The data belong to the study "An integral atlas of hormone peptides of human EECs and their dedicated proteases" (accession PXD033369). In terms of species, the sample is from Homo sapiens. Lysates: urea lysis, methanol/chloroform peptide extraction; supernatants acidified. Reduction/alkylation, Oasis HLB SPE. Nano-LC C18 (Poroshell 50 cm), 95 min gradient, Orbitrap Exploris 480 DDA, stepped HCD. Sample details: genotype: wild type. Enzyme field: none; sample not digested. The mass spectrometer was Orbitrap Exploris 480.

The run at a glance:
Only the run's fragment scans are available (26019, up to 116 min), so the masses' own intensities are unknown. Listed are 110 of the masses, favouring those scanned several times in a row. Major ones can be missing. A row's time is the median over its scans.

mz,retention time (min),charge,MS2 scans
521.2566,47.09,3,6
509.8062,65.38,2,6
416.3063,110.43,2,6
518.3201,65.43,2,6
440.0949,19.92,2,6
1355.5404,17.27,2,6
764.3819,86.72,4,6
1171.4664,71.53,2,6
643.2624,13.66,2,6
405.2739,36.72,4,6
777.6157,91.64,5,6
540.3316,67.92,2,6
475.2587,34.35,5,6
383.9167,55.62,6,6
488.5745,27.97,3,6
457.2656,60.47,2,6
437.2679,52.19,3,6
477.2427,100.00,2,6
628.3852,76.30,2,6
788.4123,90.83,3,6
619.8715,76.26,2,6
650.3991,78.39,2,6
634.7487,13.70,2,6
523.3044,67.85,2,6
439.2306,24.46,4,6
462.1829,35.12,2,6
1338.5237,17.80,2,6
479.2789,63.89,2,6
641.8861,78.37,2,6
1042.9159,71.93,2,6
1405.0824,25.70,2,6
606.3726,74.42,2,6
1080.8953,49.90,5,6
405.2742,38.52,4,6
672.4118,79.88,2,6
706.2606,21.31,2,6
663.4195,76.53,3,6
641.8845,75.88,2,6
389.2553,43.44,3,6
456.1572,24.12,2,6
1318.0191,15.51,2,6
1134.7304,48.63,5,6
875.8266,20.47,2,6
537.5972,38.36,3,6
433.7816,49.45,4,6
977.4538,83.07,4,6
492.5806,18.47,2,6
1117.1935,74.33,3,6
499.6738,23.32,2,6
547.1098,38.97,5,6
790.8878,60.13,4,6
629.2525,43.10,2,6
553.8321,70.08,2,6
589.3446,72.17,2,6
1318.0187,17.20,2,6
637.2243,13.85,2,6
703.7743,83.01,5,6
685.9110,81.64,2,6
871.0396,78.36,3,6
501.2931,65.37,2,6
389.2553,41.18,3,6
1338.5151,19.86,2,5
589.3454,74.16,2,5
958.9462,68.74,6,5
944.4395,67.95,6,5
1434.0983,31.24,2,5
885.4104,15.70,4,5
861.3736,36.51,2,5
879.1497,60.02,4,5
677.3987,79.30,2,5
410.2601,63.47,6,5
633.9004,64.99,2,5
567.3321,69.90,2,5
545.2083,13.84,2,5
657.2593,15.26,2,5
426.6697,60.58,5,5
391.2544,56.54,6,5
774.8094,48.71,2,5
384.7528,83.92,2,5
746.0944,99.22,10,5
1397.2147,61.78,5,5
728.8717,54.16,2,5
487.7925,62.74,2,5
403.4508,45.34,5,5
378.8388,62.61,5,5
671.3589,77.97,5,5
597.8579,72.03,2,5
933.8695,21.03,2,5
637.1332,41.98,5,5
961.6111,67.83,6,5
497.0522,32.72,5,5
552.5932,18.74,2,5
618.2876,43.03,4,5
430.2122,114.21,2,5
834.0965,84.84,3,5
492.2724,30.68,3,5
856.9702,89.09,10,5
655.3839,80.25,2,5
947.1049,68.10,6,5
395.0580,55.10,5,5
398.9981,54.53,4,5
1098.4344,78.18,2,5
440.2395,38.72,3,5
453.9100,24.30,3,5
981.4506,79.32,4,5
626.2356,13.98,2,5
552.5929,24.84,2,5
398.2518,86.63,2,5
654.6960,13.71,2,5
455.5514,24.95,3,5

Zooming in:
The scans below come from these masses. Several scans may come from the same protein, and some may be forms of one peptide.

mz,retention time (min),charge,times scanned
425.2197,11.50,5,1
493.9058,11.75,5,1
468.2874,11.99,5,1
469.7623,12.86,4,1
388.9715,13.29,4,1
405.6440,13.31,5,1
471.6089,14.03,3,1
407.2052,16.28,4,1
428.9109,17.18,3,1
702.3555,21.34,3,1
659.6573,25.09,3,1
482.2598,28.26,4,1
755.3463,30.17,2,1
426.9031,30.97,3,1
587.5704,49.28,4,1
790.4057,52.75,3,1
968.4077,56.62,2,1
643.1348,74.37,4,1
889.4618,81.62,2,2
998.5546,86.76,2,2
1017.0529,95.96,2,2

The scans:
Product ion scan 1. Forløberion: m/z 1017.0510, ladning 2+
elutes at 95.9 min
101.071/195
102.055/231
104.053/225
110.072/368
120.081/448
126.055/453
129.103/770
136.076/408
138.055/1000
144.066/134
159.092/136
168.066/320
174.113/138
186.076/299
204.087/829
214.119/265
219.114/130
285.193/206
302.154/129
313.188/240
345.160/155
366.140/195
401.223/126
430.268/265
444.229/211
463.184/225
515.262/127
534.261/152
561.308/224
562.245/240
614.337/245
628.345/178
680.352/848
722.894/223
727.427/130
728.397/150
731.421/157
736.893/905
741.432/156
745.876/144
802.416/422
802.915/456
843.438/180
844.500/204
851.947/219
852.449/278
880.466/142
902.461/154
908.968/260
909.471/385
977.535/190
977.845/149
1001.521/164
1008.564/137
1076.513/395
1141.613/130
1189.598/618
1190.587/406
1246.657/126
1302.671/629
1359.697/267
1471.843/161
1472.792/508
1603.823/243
Fragment annotation: y5 (430.268); y6 +M (561.308); y8 +GL (731.421); y9 +I (844.500); y16 (1471.843); b2 +FA (219.114); b4 +ED (463.184); b5 +V (562.245); b11 (1076.513); b12 +I (1189.598); b13 +I (1302.671); b14 +G (1359.697); b14^2 (680.352); b15 +L (1472.792); b15^2 (736.893); b16 +M (1603.823); b16^2 (802.416); b17^2 +V (851.947); b18^2 +G (880.466); b19^2 +G (908.968); y4-H2O (313.188); y16-H2O^2 (727.427); b17-NH3^2 (843.438); a5 (534.261); int(VGG) (214.119); int(GLM) (302.154); int(MVGG) (345.160); int(GLMV) (401.223); imm(E) (102.055); imm(M) (104.053); imm(F) (120.081); b16^2 13C (802.915); b17^2 13C (852.449); b19^2 13C (909.471)
Suggested sequence: FAEDVGSNKGAIIGLMVGGVV
Conf.: 90%
Runners-up: none

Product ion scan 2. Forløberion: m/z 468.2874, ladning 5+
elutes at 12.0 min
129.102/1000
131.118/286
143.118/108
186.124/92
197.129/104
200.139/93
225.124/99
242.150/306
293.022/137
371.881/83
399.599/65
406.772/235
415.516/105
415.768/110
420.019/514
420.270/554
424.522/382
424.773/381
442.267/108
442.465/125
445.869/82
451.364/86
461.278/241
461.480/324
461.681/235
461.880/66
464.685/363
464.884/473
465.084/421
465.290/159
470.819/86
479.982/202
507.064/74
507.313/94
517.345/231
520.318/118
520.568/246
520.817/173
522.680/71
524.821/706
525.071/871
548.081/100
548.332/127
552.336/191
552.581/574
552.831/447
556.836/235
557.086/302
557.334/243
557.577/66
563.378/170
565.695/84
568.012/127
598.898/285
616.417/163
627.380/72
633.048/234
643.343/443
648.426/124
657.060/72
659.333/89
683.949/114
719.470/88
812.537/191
Fragment annotation: y5 (517.345); y6 +V (616.417); y8 +PV (812.537); y8^2 (406.772); y9^2 +K (470.819); y11^2 +GK (563.378); y12^2 +A (598.898); y12^3 (399.599); y13^2 +V (648.426); y14^2 +A (683.949); y15^2 +A (719.470); y15^3 (479.982); y16^3 +K (522.680); y17^3 +E (565.695); y19^3 +SD (633.048); b2 +LQ (242.150); b6 (643.343); y1-H2O (129.102); y2-H2O (186.124); b2-NH3 (225.124); precursor-H2O^5 (464.685); precursor-NH3^5 (464.884); precursor-NH3^5 13C (465.084)
Suggested sequence: LQAKSDEKAAVAGKKPVVGKKGK
Conf.: 99%
Runners-up: none

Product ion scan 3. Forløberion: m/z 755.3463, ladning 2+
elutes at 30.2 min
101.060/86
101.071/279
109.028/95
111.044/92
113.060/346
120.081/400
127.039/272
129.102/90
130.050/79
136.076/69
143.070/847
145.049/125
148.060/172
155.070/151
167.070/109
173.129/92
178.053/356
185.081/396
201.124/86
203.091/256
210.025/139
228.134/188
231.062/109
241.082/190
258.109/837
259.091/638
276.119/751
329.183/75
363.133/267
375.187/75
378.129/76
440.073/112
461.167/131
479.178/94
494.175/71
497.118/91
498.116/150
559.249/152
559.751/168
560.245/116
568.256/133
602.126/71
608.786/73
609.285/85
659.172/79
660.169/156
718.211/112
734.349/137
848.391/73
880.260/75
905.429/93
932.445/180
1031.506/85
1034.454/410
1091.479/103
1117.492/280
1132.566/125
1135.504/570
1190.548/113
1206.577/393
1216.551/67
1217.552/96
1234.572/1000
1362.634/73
Fragment annotation: y1 +E (148.060); y2 +Q (276.119); y3 +V (375.187); y8 (932.445); y9 +V (1031.506); y10 +T (1132.566); b2 +DD (231.062); b3 +F (378.129); b4 +T (479.178); b6 +VR (734.349); b7 +N (848.391); b9 +GE (1034.454); b10 +T (1135.504); b10^2 (568.256); b11 +V (1234.572); b12 +Q (1362.634); y1-H2O (130.050); y2-H2O (258.109); y2-NH3 (259.091); b4-H2O (461.167); b10-H2O (1117.492); b10-H2O^2 (559.249); b11-H2O (1216.551); b11-NH3 (1217.552); b11-H2O^2 (608.786); a11 (1206.577); int(TV-CO) (173.129); int(TV) (201.124); int(VQ) (228.134); int(TVQ) (329.183); imm(Q) (101.071); imm(F) (120.081); b10-H2O^2 13C (559.751); b11-H2O^2 13C (609.285)
Suggested sequence: DDFTVRNGETVQE
Conf.: 99%
Runners-up: none

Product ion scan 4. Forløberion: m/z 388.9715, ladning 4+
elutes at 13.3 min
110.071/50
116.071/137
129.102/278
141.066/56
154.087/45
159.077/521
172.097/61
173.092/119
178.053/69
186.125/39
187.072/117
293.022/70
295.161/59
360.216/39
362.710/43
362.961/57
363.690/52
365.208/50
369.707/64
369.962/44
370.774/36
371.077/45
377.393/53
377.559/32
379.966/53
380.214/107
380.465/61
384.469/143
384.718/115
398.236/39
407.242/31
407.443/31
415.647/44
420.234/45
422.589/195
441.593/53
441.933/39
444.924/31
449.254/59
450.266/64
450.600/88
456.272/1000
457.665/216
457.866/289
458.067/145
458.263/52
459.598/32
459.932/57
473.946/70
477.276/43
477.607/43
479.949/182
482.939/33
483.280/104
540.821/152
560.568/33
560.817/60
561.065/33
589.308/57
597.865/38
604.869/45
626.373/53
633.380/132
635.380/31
Fragment annotation: y1 +P (116.071); y2 +G (173.092); y5 +KC[+57.0215]K (589.308); y5^2 (295.161); y6^2 +H (363.690); y7^2 +L (420.234); y9^2 +LK (540.821); y10^2 +K (604.869); y11^2 +G (633.380); y11^3 (422.589); y12^3 +T (456.272); y13^3 +A (479.949); y13^4 (360.216); b2 +DA (187.072); a2 (159.077); precursor-H2O^4 (384.469); precursor-NH3^4 (384.718); int(GK) (186.125); imm(H) (110.071)
Suggested sequence: DATGKLKLHKC[+57.0215]KGP
Conf.: 99%
Runners-up: none

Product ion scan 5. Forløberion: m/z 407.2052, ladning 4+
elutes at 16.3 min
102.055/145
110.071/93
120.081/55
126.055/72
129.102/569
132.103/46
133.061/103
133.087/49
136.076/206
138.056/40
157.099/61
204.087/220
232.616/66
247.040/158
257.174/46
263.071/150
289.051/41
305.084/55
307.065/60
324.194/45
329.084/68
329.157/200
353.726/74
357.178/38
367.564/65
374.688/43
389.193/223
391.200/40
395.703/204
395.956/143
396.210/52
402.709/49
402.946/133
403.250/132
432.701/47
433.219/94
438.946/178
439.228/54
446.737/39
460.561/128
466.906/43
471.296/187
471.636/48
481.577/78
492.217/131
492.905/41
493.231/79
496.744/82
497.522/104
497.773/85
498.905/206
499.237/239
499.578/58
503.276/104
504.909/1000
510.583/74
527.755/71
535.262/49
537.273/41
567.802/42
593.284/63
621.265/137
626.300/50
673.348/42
Fragment annotation: y1 +L (132.103); y4 +C[+57.0215]KD (535.262); y7^2 +DKV (439.228); y8^2 +K (503.276); y9^2 +E (567.802); y10^3 +Y (433.219); b3 +GRD (329.157); b4 +Y (492.217); b5 +E (621.265); b7^2 +KD (432.701); b8^2 +K (496.744); b10^2 +VC[+57.0215] (626.300); b11^3 +K (460.561); b12^3 +D (498.905); b9-H2O^2 (537.273); precursor-H2O^4 (402.709); precursor-NH3^4 (402.946); int(KDKV) (471.296); imm(E) (102.055); imm(Y) (136.076); b12^3 13C (499.237)
Suggested sequence: GRDYEKDKVC[+57.0215]KDL
Conf.: 99%
Runners-up: none

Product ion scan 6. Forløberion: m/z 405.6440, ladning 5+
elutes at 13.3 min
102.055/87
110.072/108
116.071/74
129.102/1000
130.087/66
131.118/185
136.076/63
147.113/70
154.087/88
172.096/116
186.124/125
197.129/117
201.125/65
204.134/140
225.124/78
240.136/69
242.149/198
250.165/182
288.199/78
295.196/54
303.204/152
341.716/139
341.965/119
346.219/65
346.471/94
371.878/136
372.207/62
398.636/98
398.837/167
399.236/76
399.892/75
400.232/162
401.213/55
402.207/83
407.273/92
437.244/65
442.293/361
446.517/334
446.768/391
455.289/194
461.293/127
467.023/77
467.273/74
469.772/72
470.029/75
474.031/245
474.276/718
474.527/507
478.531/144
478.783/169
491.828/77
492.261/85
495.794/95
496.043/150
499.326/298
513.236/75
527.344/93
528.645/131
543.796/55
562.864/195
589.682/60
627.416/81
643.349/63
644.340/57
Relative to scan 2, the neutral mass is about 313.22 Da lighter. Recurring here: scan 2's b2 and b6. Shifted by that mass, divided by the ion's charge: that scan's y5 to 204.134 (y2 here), y6 to 303.204 (y3 here), y8 to 499.326 (y5 here), y8^2 to 250.165 (y5^2 here), y12^2 to 442.293 (y9^2 here).
Fragment annotation: y1 +K (147.113); y2 +G (204.134); y3 +V (303.204); y5 +PV (499.326); y5^2 (250.165); y6 +K (627.416); y9^2 +AGK (442.293); y9^3 (295.196); y10^2 +V (491.828); y11^2 +A (527.344); y12^2 +A (562.864); y14^3 +EK (461.293); y16^3 +SD (528.645); b2 +LQ (242.149); b6 (643.349); y1-H2O (129.102); y1-NH3 (130.087); y2-H2O (186.124); b2-NH3 (225.124); imm(E) (102.055)
Suggested sequence: LQAKSDEKAAVAGKKPVVGK
Conf.: 99%
Runners-up: none

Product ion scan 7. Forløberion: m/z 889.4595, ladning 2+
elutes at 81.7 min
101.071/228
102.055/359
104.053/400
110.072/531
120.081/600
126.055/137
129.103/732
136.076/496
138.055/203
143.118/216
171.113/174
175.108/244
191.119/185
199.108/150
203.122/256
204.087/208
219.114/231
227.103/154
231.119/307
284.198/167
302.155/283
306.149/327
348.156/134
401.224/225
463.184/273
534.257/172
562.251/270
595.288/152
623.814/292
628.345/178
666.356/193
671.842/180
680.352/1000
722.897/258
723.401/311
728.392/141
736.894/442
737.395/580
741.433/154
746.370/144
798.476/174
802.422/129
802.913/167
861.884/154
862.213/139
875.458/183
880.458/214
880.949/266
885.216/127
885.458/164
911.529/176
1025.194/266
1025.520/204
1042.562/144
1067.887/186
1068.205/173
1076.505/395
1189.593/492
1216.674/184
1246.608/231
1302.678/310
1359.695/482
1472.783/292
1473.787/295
Relative to scan 1, this peptide measures about 255.18 Da lighter. The peaks in common include scan 1's b11, b12, b13, b14, b14^2, b15, b15^2 and b16^2. Shifted by that mass: scan 1's y16 to 1216.674 (y13 here).
Fragment annotation: y2 +VG (175.108); y3 +M (306.149); y13 (1216.674); b2 +FA (219.114); b3 +E (348.156); b4 +D (463.184); b5 +V (562.251); b11 (1076.505); b12 +I (1189.593); b13 +I (1302.678); b14 +G (1359.695); b14^2 (680.352); b15 +L (1472.783); b15^2 (736.894); b16^2 +M (802.422); y4-H2O (401.224); b14-NH3^2 (671.842); a2 (191.119); a5 (534.257); precursor-H2O^2 (880.458); precursor-NH3^2 (880.949); int(IG-CO) (143.118); int(IG) (171.113); int(MV-CO) (203.122); int(MV) (231.119); int(IIG) (284.198); int(GLM) (302.155); imm(E) (102.055); imm(M) (104.053); imm(F) (120.081); b15^2 13C (737.395); b15 13C (1473.787)
Suggested sequence: FAEDVGSNKGAIIGLMVG
Conf.: 99%
Runners-up: none

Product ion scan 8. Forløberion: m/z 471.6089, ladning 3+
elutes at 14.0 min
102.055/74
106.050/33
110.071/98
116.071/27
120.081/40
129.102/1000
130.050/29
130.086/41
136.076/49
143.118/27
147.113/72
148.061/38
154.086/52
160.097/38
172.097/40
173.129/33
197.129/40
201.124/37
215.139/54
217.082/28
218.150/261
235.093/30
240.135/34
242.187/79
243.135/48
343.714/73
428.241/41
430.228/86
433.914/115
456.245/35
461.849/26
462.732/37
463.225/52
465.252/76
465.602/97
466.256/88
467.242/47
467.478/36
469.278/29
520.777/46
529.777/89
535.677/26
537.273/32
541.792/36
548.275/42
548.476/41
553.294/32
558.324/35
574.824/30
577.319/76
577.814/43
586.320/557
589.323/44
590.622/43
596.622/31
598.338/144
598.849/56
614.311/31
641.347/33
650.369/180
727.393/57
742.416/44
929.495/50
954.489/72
Fragment annotation: y1 +K (147.113); y2 +A (218.150); y4 +PD (430.228); y5 +K (558.324); y6^2 +K (343.714); y9 +AGD (929.495); y9^2 (465.252); y10^2 +E (529.777); y11^2 +L (586.320); y12^2 +K (650.369); y12^3 (433.914); b2 +LK (242.187); b7 (727.393); b11^2 (598.338); y1-H2O (129.102); y1-NH3 (130.086); y2-NH3 (201.124); y9-H2O^2 (456.245); y10-H2O^2 (520.777); y11-H2O^2 (577.319); y11-NH3^2 (577.814); precursor-H2O^3 (465.602); int(LE-CO) (215.139); int(LE) (243.135); int(DKKP) (469.278); imm(E) (102.055)
Suggested sequence: LKLEAGDKKPDAK
Conf.: 99%
Runners-up: none

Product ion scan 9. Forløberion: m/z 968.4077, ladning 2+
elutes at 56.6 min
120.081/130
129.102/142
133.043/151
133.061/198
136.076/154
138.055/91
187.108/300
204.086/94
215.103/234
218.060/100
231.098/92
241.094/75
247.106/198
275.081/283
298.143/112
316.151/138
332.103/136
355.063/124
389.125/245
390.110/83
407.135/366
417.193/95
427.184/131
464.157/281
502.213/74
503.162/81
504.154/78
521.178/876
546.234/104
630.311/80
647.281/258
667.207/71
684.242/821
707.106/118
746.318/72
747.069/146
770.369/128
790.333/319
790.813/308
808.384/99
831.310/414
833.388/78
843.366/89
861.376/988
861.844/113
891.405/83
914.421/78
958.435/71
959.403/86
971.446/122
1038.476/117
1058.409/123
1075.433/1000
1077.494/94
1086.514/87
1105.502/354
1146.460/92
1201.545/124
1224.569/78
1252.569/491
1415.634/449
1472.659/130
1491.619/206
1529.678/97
Fragment annotation: y1 +N (133.061); y3 +GG (247.106); y4 +C[+57.0215] (407.135); y5 +G (464.157); y6 +G (521.178); y7 +Y (684.242); y8 +F (831.310); y10 +PF (1075.433); y11 +A (1146.460); y14 +GKC[+57.0215] (1491.619); y14^2 (746.318); b2 +DV (215.103); b3 +T (316.151); b5 +EG (502.213); b6 +K (630.311); b8 +C[+57.0215]A (861.376); b9 +P (958.435); b10 +F (1105.502); b11 +F (1252.569); b12 +Y (1415.634); b13 +G (1472.659); b14 +G (1529.678); y4-H2O (389.125); y4-NH3 (390.110); y6-NH3 (504.154); y10-NH3 (1058.409); b3-H2O (298.143); b4-H2O (427.184); b8-H2O (843.366); a2 (187.108); a8 (833.388); a11 (1224.569); precursor-H2O^2 (959.403); int(GC[+57.0215]) (218.060); int(TE) (231.098); int(GGC[+57.0215]) (275.081); int(GGC[+57.0215]G) (332.103); int(GKC[+57.0215]A) (417.193); imm(F) (120.081); imm(C(cam)) (133.043); imm(Y) (136.076)
Suggested sequence: DVTEGKC[+57.0215]APFFYGGC[+57.0215]GGN
Conf.: 99%
Runners-up: none

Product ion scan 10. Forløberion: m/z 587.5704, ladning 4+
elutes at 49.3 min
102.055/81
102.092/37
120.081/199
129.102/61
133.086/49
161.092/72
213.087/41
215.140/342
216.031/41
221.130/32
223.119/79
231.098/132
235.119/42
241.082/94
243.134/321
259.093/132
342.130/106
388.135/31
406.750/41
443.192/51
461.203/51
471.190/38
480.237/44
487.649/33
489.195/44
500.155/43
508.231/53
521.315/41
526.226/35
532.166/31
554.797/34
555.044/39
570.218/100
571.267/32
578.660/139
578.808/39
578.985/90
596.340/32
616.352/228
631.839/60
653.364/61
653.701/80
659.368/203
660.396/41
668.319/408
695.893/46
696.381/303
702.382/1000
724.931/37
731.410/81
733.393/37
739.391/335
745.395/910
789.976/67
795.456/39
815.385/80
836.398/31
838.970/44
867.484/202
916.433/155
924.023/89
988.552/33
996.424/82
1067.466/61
Fragment annotation: y11^2 (631.839); y12^2 +K (695.893); y13^2 +A (731.410); y14^2 +K (795.456); y15^2 +S (838.970); y16^2 +G (867.484); y16^3 (578.660); y17^2 +L (924.023); y17^3 (616.352); y18^2 +E (988.552); y18^3 (659.368); y19^3 +E (702.382); y20^3 +E (745.395); b2 +IE (243.134); a2 (215.140); int(EE-CO) (231.098); int(EE-H2O) (241.082); int(EE) (259.093); int(EEE) (388.135); imm(E) (102.055); imm(F) (120.081)
Suggested sequence: IEEELGSKAKFAGRNFRNPLA
Conf.: 99%
Runners-up: none

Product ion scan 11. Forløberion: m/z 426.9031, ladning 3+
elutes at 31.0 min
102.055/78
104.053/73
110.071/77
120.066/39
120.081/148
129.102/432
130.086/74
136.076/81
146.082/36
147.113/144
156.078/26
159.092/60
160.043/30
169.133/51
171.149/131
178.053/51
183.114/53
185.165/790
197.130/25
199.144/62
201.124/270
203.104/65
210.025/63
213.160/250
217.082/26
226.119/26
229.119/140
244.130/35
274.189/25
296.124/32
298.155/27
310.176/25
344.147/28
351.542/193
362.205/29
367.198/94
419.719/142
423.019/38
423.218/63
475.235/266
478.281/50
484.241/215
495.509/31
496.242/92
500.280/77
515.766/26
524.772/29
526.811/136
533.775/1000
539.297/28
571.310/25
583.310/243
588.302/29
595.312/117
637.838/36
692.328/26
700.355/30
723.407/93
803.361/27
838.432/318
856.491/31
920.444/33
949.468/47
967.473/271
Fragment annotation: y1 +K (147.113); y2 +Y (310.176); y3 +G (367.198); y4 +E (496.242); y5 +V (595.312); y5^2 (298.155); y6 +K (723.407); y6^2 (362.205); y7 +D (838.432); y7^2 (419.719); y8 +E (967.473); y8^2 (484.241); y9^2 +V (533.775); y10^2 +V (583.310); b2 +LV (213.160); y1-H2O (129.102); y1-NH3 (130.086); y8-H2O (949.468); y8-H2O^2 (475.235); y9-H2O^2 (524.772); a2 (185.165); int(VV-CO) (171.149); int(VV) (199.144); int(VE-CO) (201.124); int(VE) (229.119); int(DK) (244.130); int(VED) (344.147); imm(E) (102.055); imm(Y) (136.076)
Suggested sequence: LVVEDKVEGYK
Conf.: 99%
Runners-up: none

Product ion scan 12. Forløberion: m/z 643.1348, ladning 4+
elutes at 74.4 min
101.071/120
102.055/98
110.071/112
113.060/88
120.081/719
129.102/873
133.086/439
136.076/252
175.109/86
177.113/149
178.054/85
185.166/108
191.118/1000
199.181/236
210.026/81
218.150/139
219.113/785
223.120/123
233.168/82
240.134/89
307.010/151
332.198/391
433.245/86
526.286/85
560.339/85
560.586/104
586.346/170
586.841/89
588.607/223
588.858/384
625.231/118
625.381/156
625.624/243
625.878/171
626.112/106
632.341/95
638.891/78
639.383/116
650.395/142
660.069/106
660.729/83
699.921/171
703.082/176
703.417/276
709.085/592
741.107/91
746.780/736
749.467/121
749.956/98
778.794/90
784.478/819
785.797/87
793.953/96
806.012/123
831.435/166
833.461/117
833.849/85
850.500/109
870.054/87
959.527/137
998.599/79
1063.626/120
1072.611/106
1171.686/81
Fragment annotation: y2 +KA (218.150); y4 +SQ (433.245); y6 +AQ (632.341); y12^2 (650.395); y18^2 (998.599); y19^3 +E (709.085); y20^3 +I (746.780); y20^4 (560.339); y21^3 +L (784.478); y21^4 (588.607); y22^4 +F (625.381); b2 +AF (219.113); b3 +L (332.198); b7 (831.435); b8 +K (959.527); b9 +I (1072.611); b10 +V (1171.686); b10^2 (586.346); b12^2 +VK (699.921); b13^2 +V (749.467); b14^2 +L (806.012); b15^2 +K (870.054); a2 (191.118); precursor-NH3^4 (638.891); imm(Q) (101.071); imm(E) (102.055); imm(F) (120.081); y20^4 13C (560.586); y21^4 13C (588.858)
Suggested sequence: AFLIEEQKIVVKVLKAQAQSQKA
Conf.: 99%
Runners-up: none

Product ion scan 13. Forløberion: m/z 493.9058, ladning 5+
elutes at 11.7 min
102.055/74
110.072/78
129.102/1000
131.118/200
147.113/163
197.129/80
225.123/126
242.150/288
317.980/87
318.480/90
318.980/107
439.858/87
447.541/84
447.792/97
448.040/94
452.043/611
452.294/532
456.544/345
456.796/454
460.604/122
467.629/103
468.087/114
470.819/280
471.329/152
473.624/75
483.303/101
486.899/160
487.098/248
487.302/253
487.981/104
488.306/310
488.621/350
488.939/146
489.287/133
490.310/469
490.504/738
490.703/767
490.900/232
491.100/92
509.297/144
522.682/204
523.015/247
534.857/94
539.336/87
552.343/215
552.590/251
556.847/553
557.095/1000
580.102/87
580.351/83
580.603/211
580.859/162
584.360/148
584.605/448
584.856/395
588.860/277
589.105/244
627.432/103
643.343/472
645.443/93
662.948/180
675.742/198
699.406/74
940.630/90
Against scan 2, this peptide measures about 128.09 Da heavier. The peaks in common include that scan's b2 and b6. Shifted by that mass, divided by the ion's charge: scan 2's y5 to 645.443 (y6 here), y8 to 940.630 (y9 here), y8^2 to 470.819 (y9^2 here), y11^2 to 627.432 (y12^2 here), y12^2 to 662.948 (y13^2 here).
Fragment annotation: y1 +K (147.113); y6 (645.443); y9 +PVV (940.630); y9^2 (470.819); y12^2 +GKK (627.432); y13^2 +A (662.948); y16^3 +AAV (522.682); y20^3 (675.742); b2 +LQ (242.150); b6 (643.343); b15^3 (509.297); y1-H2O (129.102); b2-NH3 (225.123); precursor-H2O^5 (490.310); precursor-NH3^5 (490.504); imm(E) (102.055); precursor-NH3^5 13C (490.703); precursor-NH3^5 13C2 (490.900); precursor-NH3^5 13C3 (491.100); y16^3 13C (523.015)
Suggested sequence: LQAKSDEKAAVAGKKPVVGKKGKK
Conf.: 90%
Runners-up: none

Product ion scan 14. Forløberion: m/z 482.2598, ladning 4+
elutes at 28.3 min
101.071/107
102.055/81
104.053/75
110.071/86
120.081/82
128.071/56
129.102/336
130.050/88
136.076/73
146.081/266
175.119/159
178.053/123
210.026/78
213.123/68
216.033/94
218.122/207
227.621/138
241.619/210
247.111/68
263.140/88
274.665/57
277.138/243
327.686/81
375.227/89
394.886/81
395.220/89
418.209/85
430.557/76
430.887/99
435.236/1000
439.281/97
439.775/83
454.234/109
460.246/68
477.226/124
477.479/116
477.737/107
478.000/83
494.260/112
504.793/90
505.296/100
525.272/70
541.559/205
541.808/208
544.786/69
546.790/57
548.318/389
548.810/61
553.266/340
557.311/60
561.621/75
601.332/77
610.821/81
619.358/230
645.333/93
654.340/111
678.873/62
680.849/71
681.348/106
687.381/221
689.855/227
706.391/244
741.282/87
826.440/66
Fragment annotation: y1 +R (175.119); y3 +PY (435.236); y3^2 (218.122); y4 +L (548.318); y4^2 (274.665); y5 +A (619.358); y6 +S (706.391); y13^2 (687.381); b4^2 (241.619); b5 +A (553.266); b5^2 (277.138); b11^2 (546.790); b12^2 +Q (610.821); b13^2 +S (654.340); b14^2 +A (689.855); y3-NH3 (418.209); y13-NH3^2 (678.873); b13-H2O^2 (645.333); b14-H2O^2 (680.849); b14-NH3^2 (681.348); a5 (525.272); precursor-NH3^4 (478.000); imm(Q) (101.071); imm(M) (104.053); imm(H) (110.071); imm(Y) (136.076)
Suggested sequence: GRMHAPGKGLSQSALPYR
Conf.: 90%
Runners-up: none

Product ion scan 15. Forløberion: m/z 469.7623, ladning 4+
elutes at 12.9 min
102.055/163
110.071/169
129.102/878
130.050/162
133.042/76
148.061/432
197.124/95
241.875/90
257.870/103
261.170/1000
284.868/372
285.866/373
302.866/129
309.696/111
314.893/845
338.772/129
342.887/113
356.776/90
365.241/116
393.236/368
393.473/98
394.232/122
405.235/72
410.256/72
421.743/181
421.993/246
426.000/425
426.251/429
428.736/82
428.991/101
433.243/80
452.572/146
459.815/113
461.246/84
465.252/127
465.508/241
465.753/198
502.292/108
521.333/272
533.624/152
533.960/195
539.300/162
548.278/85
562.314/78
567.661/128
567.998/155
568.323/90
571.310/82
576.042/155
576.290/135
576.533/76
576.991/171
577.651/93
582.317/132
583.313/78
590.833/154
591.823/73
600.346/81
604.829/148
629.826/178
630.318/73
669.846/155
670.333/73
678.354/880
Fragment annotation: y1 +E (148.061); y10^2 (629.826); y11^2 +P (678.354); y11^3 (452.572); b3 +RVH (393.236); b3^2 (197.124); b4 +K (521.333); b4^2 (261.170); b5^2 +P (309.696); b13^3 (539.300); b14^3 +L (576.991); y1-H2O (130.050); y11-NH3^2 (669.846); a3 (365.241); precursor-NH3^4 (465.508); imm(E) (102.055); imm(H) (110.071); imm(C(cam)) (133.042)
Suggested sequence: RVHKPPKVQEKC[+57.0215]QLE
Conf.: 90%
Runners-up: none

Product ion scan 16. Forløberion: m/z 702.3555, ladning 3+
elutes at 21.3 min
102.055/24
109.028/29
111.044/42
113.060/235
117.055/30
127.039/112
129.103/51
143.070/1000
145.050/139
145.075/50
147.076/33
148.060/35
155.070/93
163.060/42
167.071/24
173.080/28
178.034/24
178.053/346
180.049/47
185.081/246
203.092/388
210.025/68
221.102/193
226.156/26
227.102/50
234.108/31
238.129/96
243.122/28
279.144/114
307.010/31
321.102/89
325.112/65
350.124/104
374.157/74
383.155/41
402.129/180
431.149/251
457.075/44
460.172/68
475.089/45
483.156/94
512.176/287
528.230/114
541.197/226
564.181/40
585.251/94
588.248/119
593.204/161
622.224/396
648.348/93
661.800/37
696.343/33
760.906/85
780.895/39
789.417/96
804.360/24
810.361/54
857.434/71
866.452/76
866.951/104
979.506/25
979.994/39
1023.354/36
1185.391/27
Fragment annotation: y1 +E (148.060); y3 +PE (374.157); y5 +PG (528.230); y6 +G (585.251); y8 +PQ (810.361); b8 (857.434); b12^2 (648.348); b14^2 +PQ (760.906); b15^2 +G (789.417); b17^2 +PG (866.452); b19^2 +PE (979.506); b4-H2O^2 (226.156); b15-NH3^2 (780.895); precursor-H2O^3 (696.343); imm(E) (102.055); b17^2 13C (866.951)
Suggested sequence: KVIQGC[+57.0215]GNPKVNPQGPGPEE
Conf.: 90%
Runners-up: none

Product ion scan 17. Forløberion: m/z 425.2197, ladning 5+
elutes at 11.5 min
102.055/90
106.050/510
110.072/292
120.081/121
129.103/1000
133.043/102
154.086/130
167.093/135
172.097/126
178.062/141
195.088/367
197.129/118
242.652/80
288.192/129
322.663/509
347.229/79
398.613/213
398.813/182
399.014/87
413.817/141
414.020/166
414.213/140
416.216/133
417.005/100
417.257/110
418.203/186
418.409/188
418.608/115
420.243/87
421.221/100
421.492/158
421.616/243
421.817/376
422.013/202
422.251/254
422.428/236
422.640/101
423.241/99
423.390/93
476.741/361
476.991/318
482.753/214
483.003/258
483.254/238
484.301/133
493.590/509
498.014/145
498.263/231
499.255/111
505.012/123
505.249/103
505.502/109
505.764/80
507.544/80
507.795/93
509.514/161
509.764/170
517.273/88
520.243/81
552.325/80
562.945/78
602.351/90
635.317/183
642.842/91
Fragment annotation: y1 +S (106.050); y3 +KI (347.229); y4^2 +H (242.652); y5^2 +C[+57.0215] (322.663); y12^3 (520.243); y13^3 +K (562.945); y16^5 +HLK (413.817); b2 +GH (195.088); b10^2 (602.351); b12^3 +C[+57.0215]D (493.590); b15^3 +C[+57.0215]HK (635.317); a2 (167.093); precursor-H2O^5 (421.616); precursor-NH3^5 (421.817); imm(E) (102.055); imm(H) (110.072); imm(C(cam)) (133.043); y16^5 13C (414.020)
Suggested sequence: GHLKKKRPEEC[+57.0215]DC[+57.0215]HKIS
Conf.: 99%
Runners-up: none

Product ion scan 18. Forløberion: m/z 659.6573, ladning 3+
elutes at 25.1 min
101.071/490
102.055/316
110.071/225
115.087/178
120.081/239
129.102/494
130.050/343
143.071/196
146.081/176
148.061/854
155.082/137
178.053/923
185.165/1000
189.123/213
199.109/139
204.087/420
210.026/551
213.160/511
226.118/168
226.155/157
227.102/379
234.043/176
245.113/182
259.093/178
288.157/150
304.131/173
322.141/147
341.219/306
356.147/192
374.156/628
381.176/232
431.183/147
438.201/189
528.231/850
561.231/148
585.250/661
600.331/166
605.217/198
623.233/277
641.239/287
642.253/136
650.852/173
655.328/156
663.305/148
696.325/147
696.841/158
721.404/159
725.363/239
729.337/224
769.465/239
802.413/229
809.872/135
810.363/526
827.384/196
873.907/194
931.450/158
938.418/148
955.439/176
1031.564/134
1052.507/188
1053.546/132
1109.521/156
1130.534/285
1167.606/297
Compared with scan 16, the neutral mass is about 128.09 Da lighter. Recurring here: that scan's y1, y3, y5, y6 and y8. Moved by the same mass, divided by the ion's charge: that scan's b8 to 729.337 (b7 here), b15^2 to 725.363 (b14^2 here), b17^2 to 802.413 (b16^2 here).
Fragment annotation: y1 +E (148.061); y3 +PE (374.156); y4 +G (431.183); y5 +P (528.231); y6 +G (585.250); y8 +PQ (810.363); b2 +VI (213.160); b3 +Q (341.219); b7 (729.337); b10 +PKV (1053.546); b11 +N (1167.606); b14^2 +PQG (725.363); b16^2 +PG (802.413); y1-H2O (130.050); y2-H2O (259.093); y3-H2O (356.147); y16-H2O^2 (809.872); y17-H2O^2 (873.907); a2 (185.165); int(GP) (155.082); int(PE-CO) (199.109); int(PQ) (226.118); int(PK) (226.155); int(PE) (227.102); int(PGPE) (381.176); imm(Q) (101.071); imm(E) (102.055)
Suggested sequence: VIQGC[+57.0215]GNPKVNPQGPGPEE
Conf.: 99%
Runners-up: none

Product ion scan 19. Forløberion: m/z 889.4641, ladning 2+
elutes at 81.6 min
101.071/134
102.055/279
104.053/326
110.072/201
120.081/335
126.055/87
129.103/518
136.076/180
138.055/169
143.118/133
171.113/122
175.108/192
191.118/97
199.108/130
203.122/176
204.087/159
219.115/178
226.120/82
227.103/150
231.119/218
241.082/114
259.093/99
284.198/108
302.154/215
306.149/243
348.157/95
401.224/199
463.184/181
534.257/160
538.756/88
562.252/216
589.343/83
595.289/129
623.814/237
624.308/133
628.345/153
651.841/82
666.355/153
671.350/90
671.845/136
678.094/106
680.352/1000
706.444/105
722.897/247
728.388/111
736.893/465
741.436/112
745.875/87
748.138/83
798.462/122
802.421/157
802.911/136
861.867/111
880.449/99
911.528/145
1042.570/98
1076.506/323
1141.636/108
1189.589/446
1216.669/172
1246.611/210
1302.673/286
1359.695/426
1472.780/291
Same precursor as scan 7 and at about the same time. Shared peaks include scan 7's b14, b14^2, b15, b15^2, b16^2, y2, y3 and y13.
Fragment annotation: y2 +VG (175.108); y3 +M (306.149); y6 +IGL (589.343); y13 (1216.669); b2 +FA (219.115); b3 +E (348.157); b4 +D (463.184); b5 +V (562.252); b11 (1076.506); b11^2 (538.756); b12 +I (1189.589); b13 +I (1302.673); b13^2 (651.841); b14 +G (1359.695); b14^2 (680.352); b15 +L (1472.780); b15^2 (736.893); b16^2 +M (802.421); y4-H2O (401.224); y12-H2O (1141.636); b14-H2O^2 (671.350); b14-NH3^2 (671.845); a2 (191.118); a5 (534.257); int(IG-CO) (143.118); int(IG) (171.113); int(MV-CO) (203.122); int(MV) (231.119); int(IIG) (284.198); int(GLM) (302.154); imm(E) (102.055); imm(M) (104.053); imm(F) (120.081)
Suggested sequence: FAEDVGSNKGAIIGLMVG
Conf.: 99%
Runners-up: none

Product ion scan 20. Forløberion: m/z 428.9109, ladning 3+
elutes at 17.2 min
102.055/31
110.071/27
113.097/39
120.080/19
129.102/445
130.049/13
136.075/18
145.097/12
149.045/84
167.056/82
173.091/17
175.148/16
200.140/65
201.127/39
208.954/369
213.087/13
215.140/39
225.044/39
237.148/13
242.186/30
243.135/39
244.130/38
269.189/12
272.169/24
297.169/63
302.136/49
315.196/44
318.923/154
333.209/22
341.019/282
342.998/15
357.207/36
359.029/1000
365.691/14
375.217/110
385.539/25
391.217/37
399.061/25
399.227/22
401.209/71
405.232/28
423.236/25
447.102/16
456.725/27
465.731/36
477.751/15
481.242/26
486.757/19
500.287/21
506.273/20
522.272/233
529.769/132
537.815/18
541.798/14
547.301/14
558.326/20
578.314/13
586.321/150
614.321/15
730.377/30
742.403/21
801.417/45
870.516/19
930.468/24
Compared with scan 8, the neutral mass is about 128.09 Da lighter. The peaks in common include scan 8's b2. Shifted by that mass, divided by the ion's charge: scan 8's y4 to 302.136 (y3 here), y9 to 801.417 (y8 here), y9^2 to 401.209 (y8^2 here), y10^2 to 465.731 (y9^2 here), y11^2 to 522.272 (y10^2 here).
Fragment annotation: y3 +PDA (302.136); y5 +KK (558.326); y7 +GD (730.377); y7^2 (365.691); y8 +A (801.417); y8^2 (401.209); y9^2 +E (465.731); y10^2 +L (522.272); y11^2 +K (586.321); y11^3 (391.217); b2 +LK (242.186); y9-H2O^2 (456.725); precursor-NH3^3 (423.236); imm(E) (102.055)
Suggested sequence: LKLEAGDKKPDA
Conf.: 99%
Runners-up: none

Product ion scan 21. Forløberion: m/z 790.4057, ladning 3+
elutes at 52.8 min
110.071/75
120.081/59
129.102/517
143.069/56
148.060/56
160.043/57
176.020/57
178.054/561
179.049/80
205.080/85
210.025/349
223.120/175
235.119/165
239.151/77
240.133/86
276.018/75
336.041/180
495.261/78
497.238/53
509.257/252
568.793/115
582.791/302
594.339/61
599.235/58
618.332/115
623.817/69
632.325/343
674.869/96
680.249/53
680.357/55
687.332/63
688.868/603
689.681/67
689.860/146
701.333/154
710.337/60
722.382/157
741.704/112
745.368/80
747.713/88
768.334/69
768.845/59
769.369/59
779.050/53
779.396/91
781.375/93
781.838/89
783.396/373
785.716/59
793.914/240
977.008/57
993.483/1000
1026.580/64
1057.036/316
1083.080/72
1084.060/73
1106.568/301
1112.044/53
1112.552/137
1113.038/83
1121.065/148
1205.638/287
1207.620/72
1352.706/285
Fragment annotation: y1 +E (148.060); y2 +G (205.080); y8 (993.483); y9 +I (1106.568); y10 +V (1205.638); y11 +F (1352.706); y13^2 +PH (793.914); y17^2 (1057.036); y18^2 +Q (1121.065); y18^3 (747.713); b6 (783.396); b8^2 +PH (509.257); b9^2 +F (582.791); b10^2 +V (632.325); b11^2 +I (688.868); y18-H2O^2 (1112.044); y18-NH3^2 (1112.552); b2-H2O (239.151); b2-NH3 (240.133); b2-H2O^2 (120.081); b10-NH3^2 (623.817); b11-NH3^2 (680.357); int(HP) (235.119); int(PHFVI) (594.339); imm(H) (110.071)
Suggested sequence: KQC[+57.0215]KTHPHFVIPYRC[+57.0215]LVGE
Conf.: 99%
Runners-up: none

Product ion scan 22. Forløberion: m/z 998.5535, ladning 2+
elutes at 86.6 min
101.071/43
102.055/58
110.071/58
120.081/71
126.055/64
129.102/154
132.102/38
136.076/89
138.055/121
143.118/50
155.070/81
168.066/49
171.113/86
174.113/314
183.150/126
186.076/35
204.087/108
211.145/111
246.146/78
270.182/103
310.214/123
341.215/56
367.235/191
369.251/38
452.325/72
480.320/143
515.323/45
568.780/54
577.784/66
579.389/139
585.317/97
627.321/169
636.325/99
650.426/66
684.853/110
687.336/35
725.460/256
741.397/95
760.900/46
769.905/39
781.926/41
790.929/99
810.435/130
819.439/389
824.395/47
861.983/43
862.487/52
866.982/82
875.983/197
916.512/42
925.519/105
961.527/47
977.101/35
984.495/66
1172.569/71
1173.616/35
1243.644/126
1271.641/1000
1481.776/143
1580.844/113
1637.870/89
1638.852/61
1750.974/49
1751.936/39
Fragment annotation: y3 +VAG (246.146); y6 +VGI (515.323); y8 +PI (725.460); b4 (585.317); b8 (984.495); b10 +ST (1172.569); b11 +V (1271.641); b11^2 (636.325); b12^2 +P (684.853); b13 +I (1481.776); b13^2 (741.397); b14 +V (1580.844); b14^2 (790.929); b15 +G (1637.870); b15^2 (819.439); b16^2 +I (875.983); b17^2 +V (925.519); b10-H2O^2 (577.784); b11-H2O^2 (627.321); b14-H2O^2 (781.926); b15-H2O^2 (810.435); b16-H2O^2 (866.982); b17-H2O^2 (916.512); a11 (1243.644); int(GI-CO) (143.118); int(GI) (171.113); int(PI-CO) (183.150); int(PI) (211.145); int(IVG) (270.182); int(VPI) (310.214); int(PIVG) (367.235); int(VGIV) (369.251); int(PIVGI) (480.320); int(PIVGIV) (579.389); imm(Q) (101.071); imm(E) (102.055)
Suggested sequence: LRWEPSSQSTVPIVGIVAG
Conf.: 99%
Runners-up: none

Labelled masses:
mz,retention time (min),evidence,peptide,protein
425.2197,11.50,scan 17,GHLKKKRPEEC[+57.0215]DC[+57.0215]HKIS,SULF2
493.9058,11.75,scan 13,LQAKSDEKAAVAGKKPVVGKKGKK,RPL4
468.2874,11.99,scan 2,LQAKSDEKAAVAGKKPVVGKKGK,RPL4
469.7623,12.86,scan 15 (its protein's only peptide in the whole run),RVHKPPKVQEKC[+57.0215]QLE,ACTN4 (rests on one peptide)
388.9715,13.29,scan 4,DATGKLKLHKC[+57.0215]KGP,SULF2
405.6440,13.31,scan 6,LQAKSDEKAAVAGKKPVVGK,RPL4
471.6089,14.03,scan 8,LKLEAGDKKPDAK,NDUFS3
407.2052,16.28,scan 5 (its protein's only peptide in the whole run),GRDYEKDKVC[+57.0215]KDL,"GC of Bos taurus, a contaminant (rests on one peptide)"
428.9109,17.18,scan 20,LKLEAGDKKPDA,NDUFS3
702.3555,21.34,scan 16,KVIQGC[+57.0215]GNPKVNPQGPGPEE,GPC1
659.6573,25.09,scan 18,VIQGC[+57.0215]GNPKVNPQGPGPEE,GPC1
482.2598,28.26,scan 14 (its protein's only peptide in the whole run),GRMHAPGKGLSQSALPYR,RPS13 (rests on one peptide)
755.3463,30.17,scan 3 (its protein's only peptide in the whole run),DDFTVRNGETVQE,CDH3 (rests on one peptide)
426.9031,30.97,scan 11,LVVEDKVEGYK,RPL4
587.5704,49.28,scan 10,IEEELGSKAKFAGRNFRNPLA,ENO1
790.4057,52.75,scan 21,KQC[+57.0215]KTHPHFVIPYRC[+57.0215]LVGE,APP
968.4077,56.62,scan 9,DVTEGKC[+57.0215]APFFYGGC[+57.0215]GGN,APP
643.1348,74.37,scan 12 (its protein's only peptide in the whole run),AFLIEEQKIVVKVLKAQAQSQKA,RPL34 (rests on one peptide)
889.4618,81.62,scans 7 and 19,FAEDVGSNKGAIIGLMVG,APP
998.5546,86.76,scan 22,LRWEPSSQSTVPIVGIVAG,HLA-B
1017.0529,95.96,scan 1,FAEDVGSNKGAIIGLMVGGVV,APP

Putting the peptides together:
- Scans 1, 7, 9, 19 and 21: 4 peptides of Amyloid-beta precursor protein (APP, P05067). These scans cover residues 103-121, 310-327 and 691-711 of its 770 residues.
- Scans 2, 6, 11 and 13: 4 peptides of Large ribosomal subunit protein uL4 (RPL4, P36578). These scans cover residues 152-162 and 361-384 of its 427 residues.
- Scans 4 and 17: 2 peptides of Extracellular sulfatase Sulf-2 (SULF2, Q8IWU5). These scans cover residues 467-480 and 650-666 of its 870 residues.
- Scans 8 and 20: 2 peptides of NADH dehydrogenase [ubiquinone] iron-sulfur protein 3, mitochondrial (NDUFS3, O75489). These scans cover residues 252-264 of its 264 residues.
- Scans 16 and 18: 2 peptides of Glypican-1 (GPC1, P35052). These scans cover residues 338-357 of its 558 residues.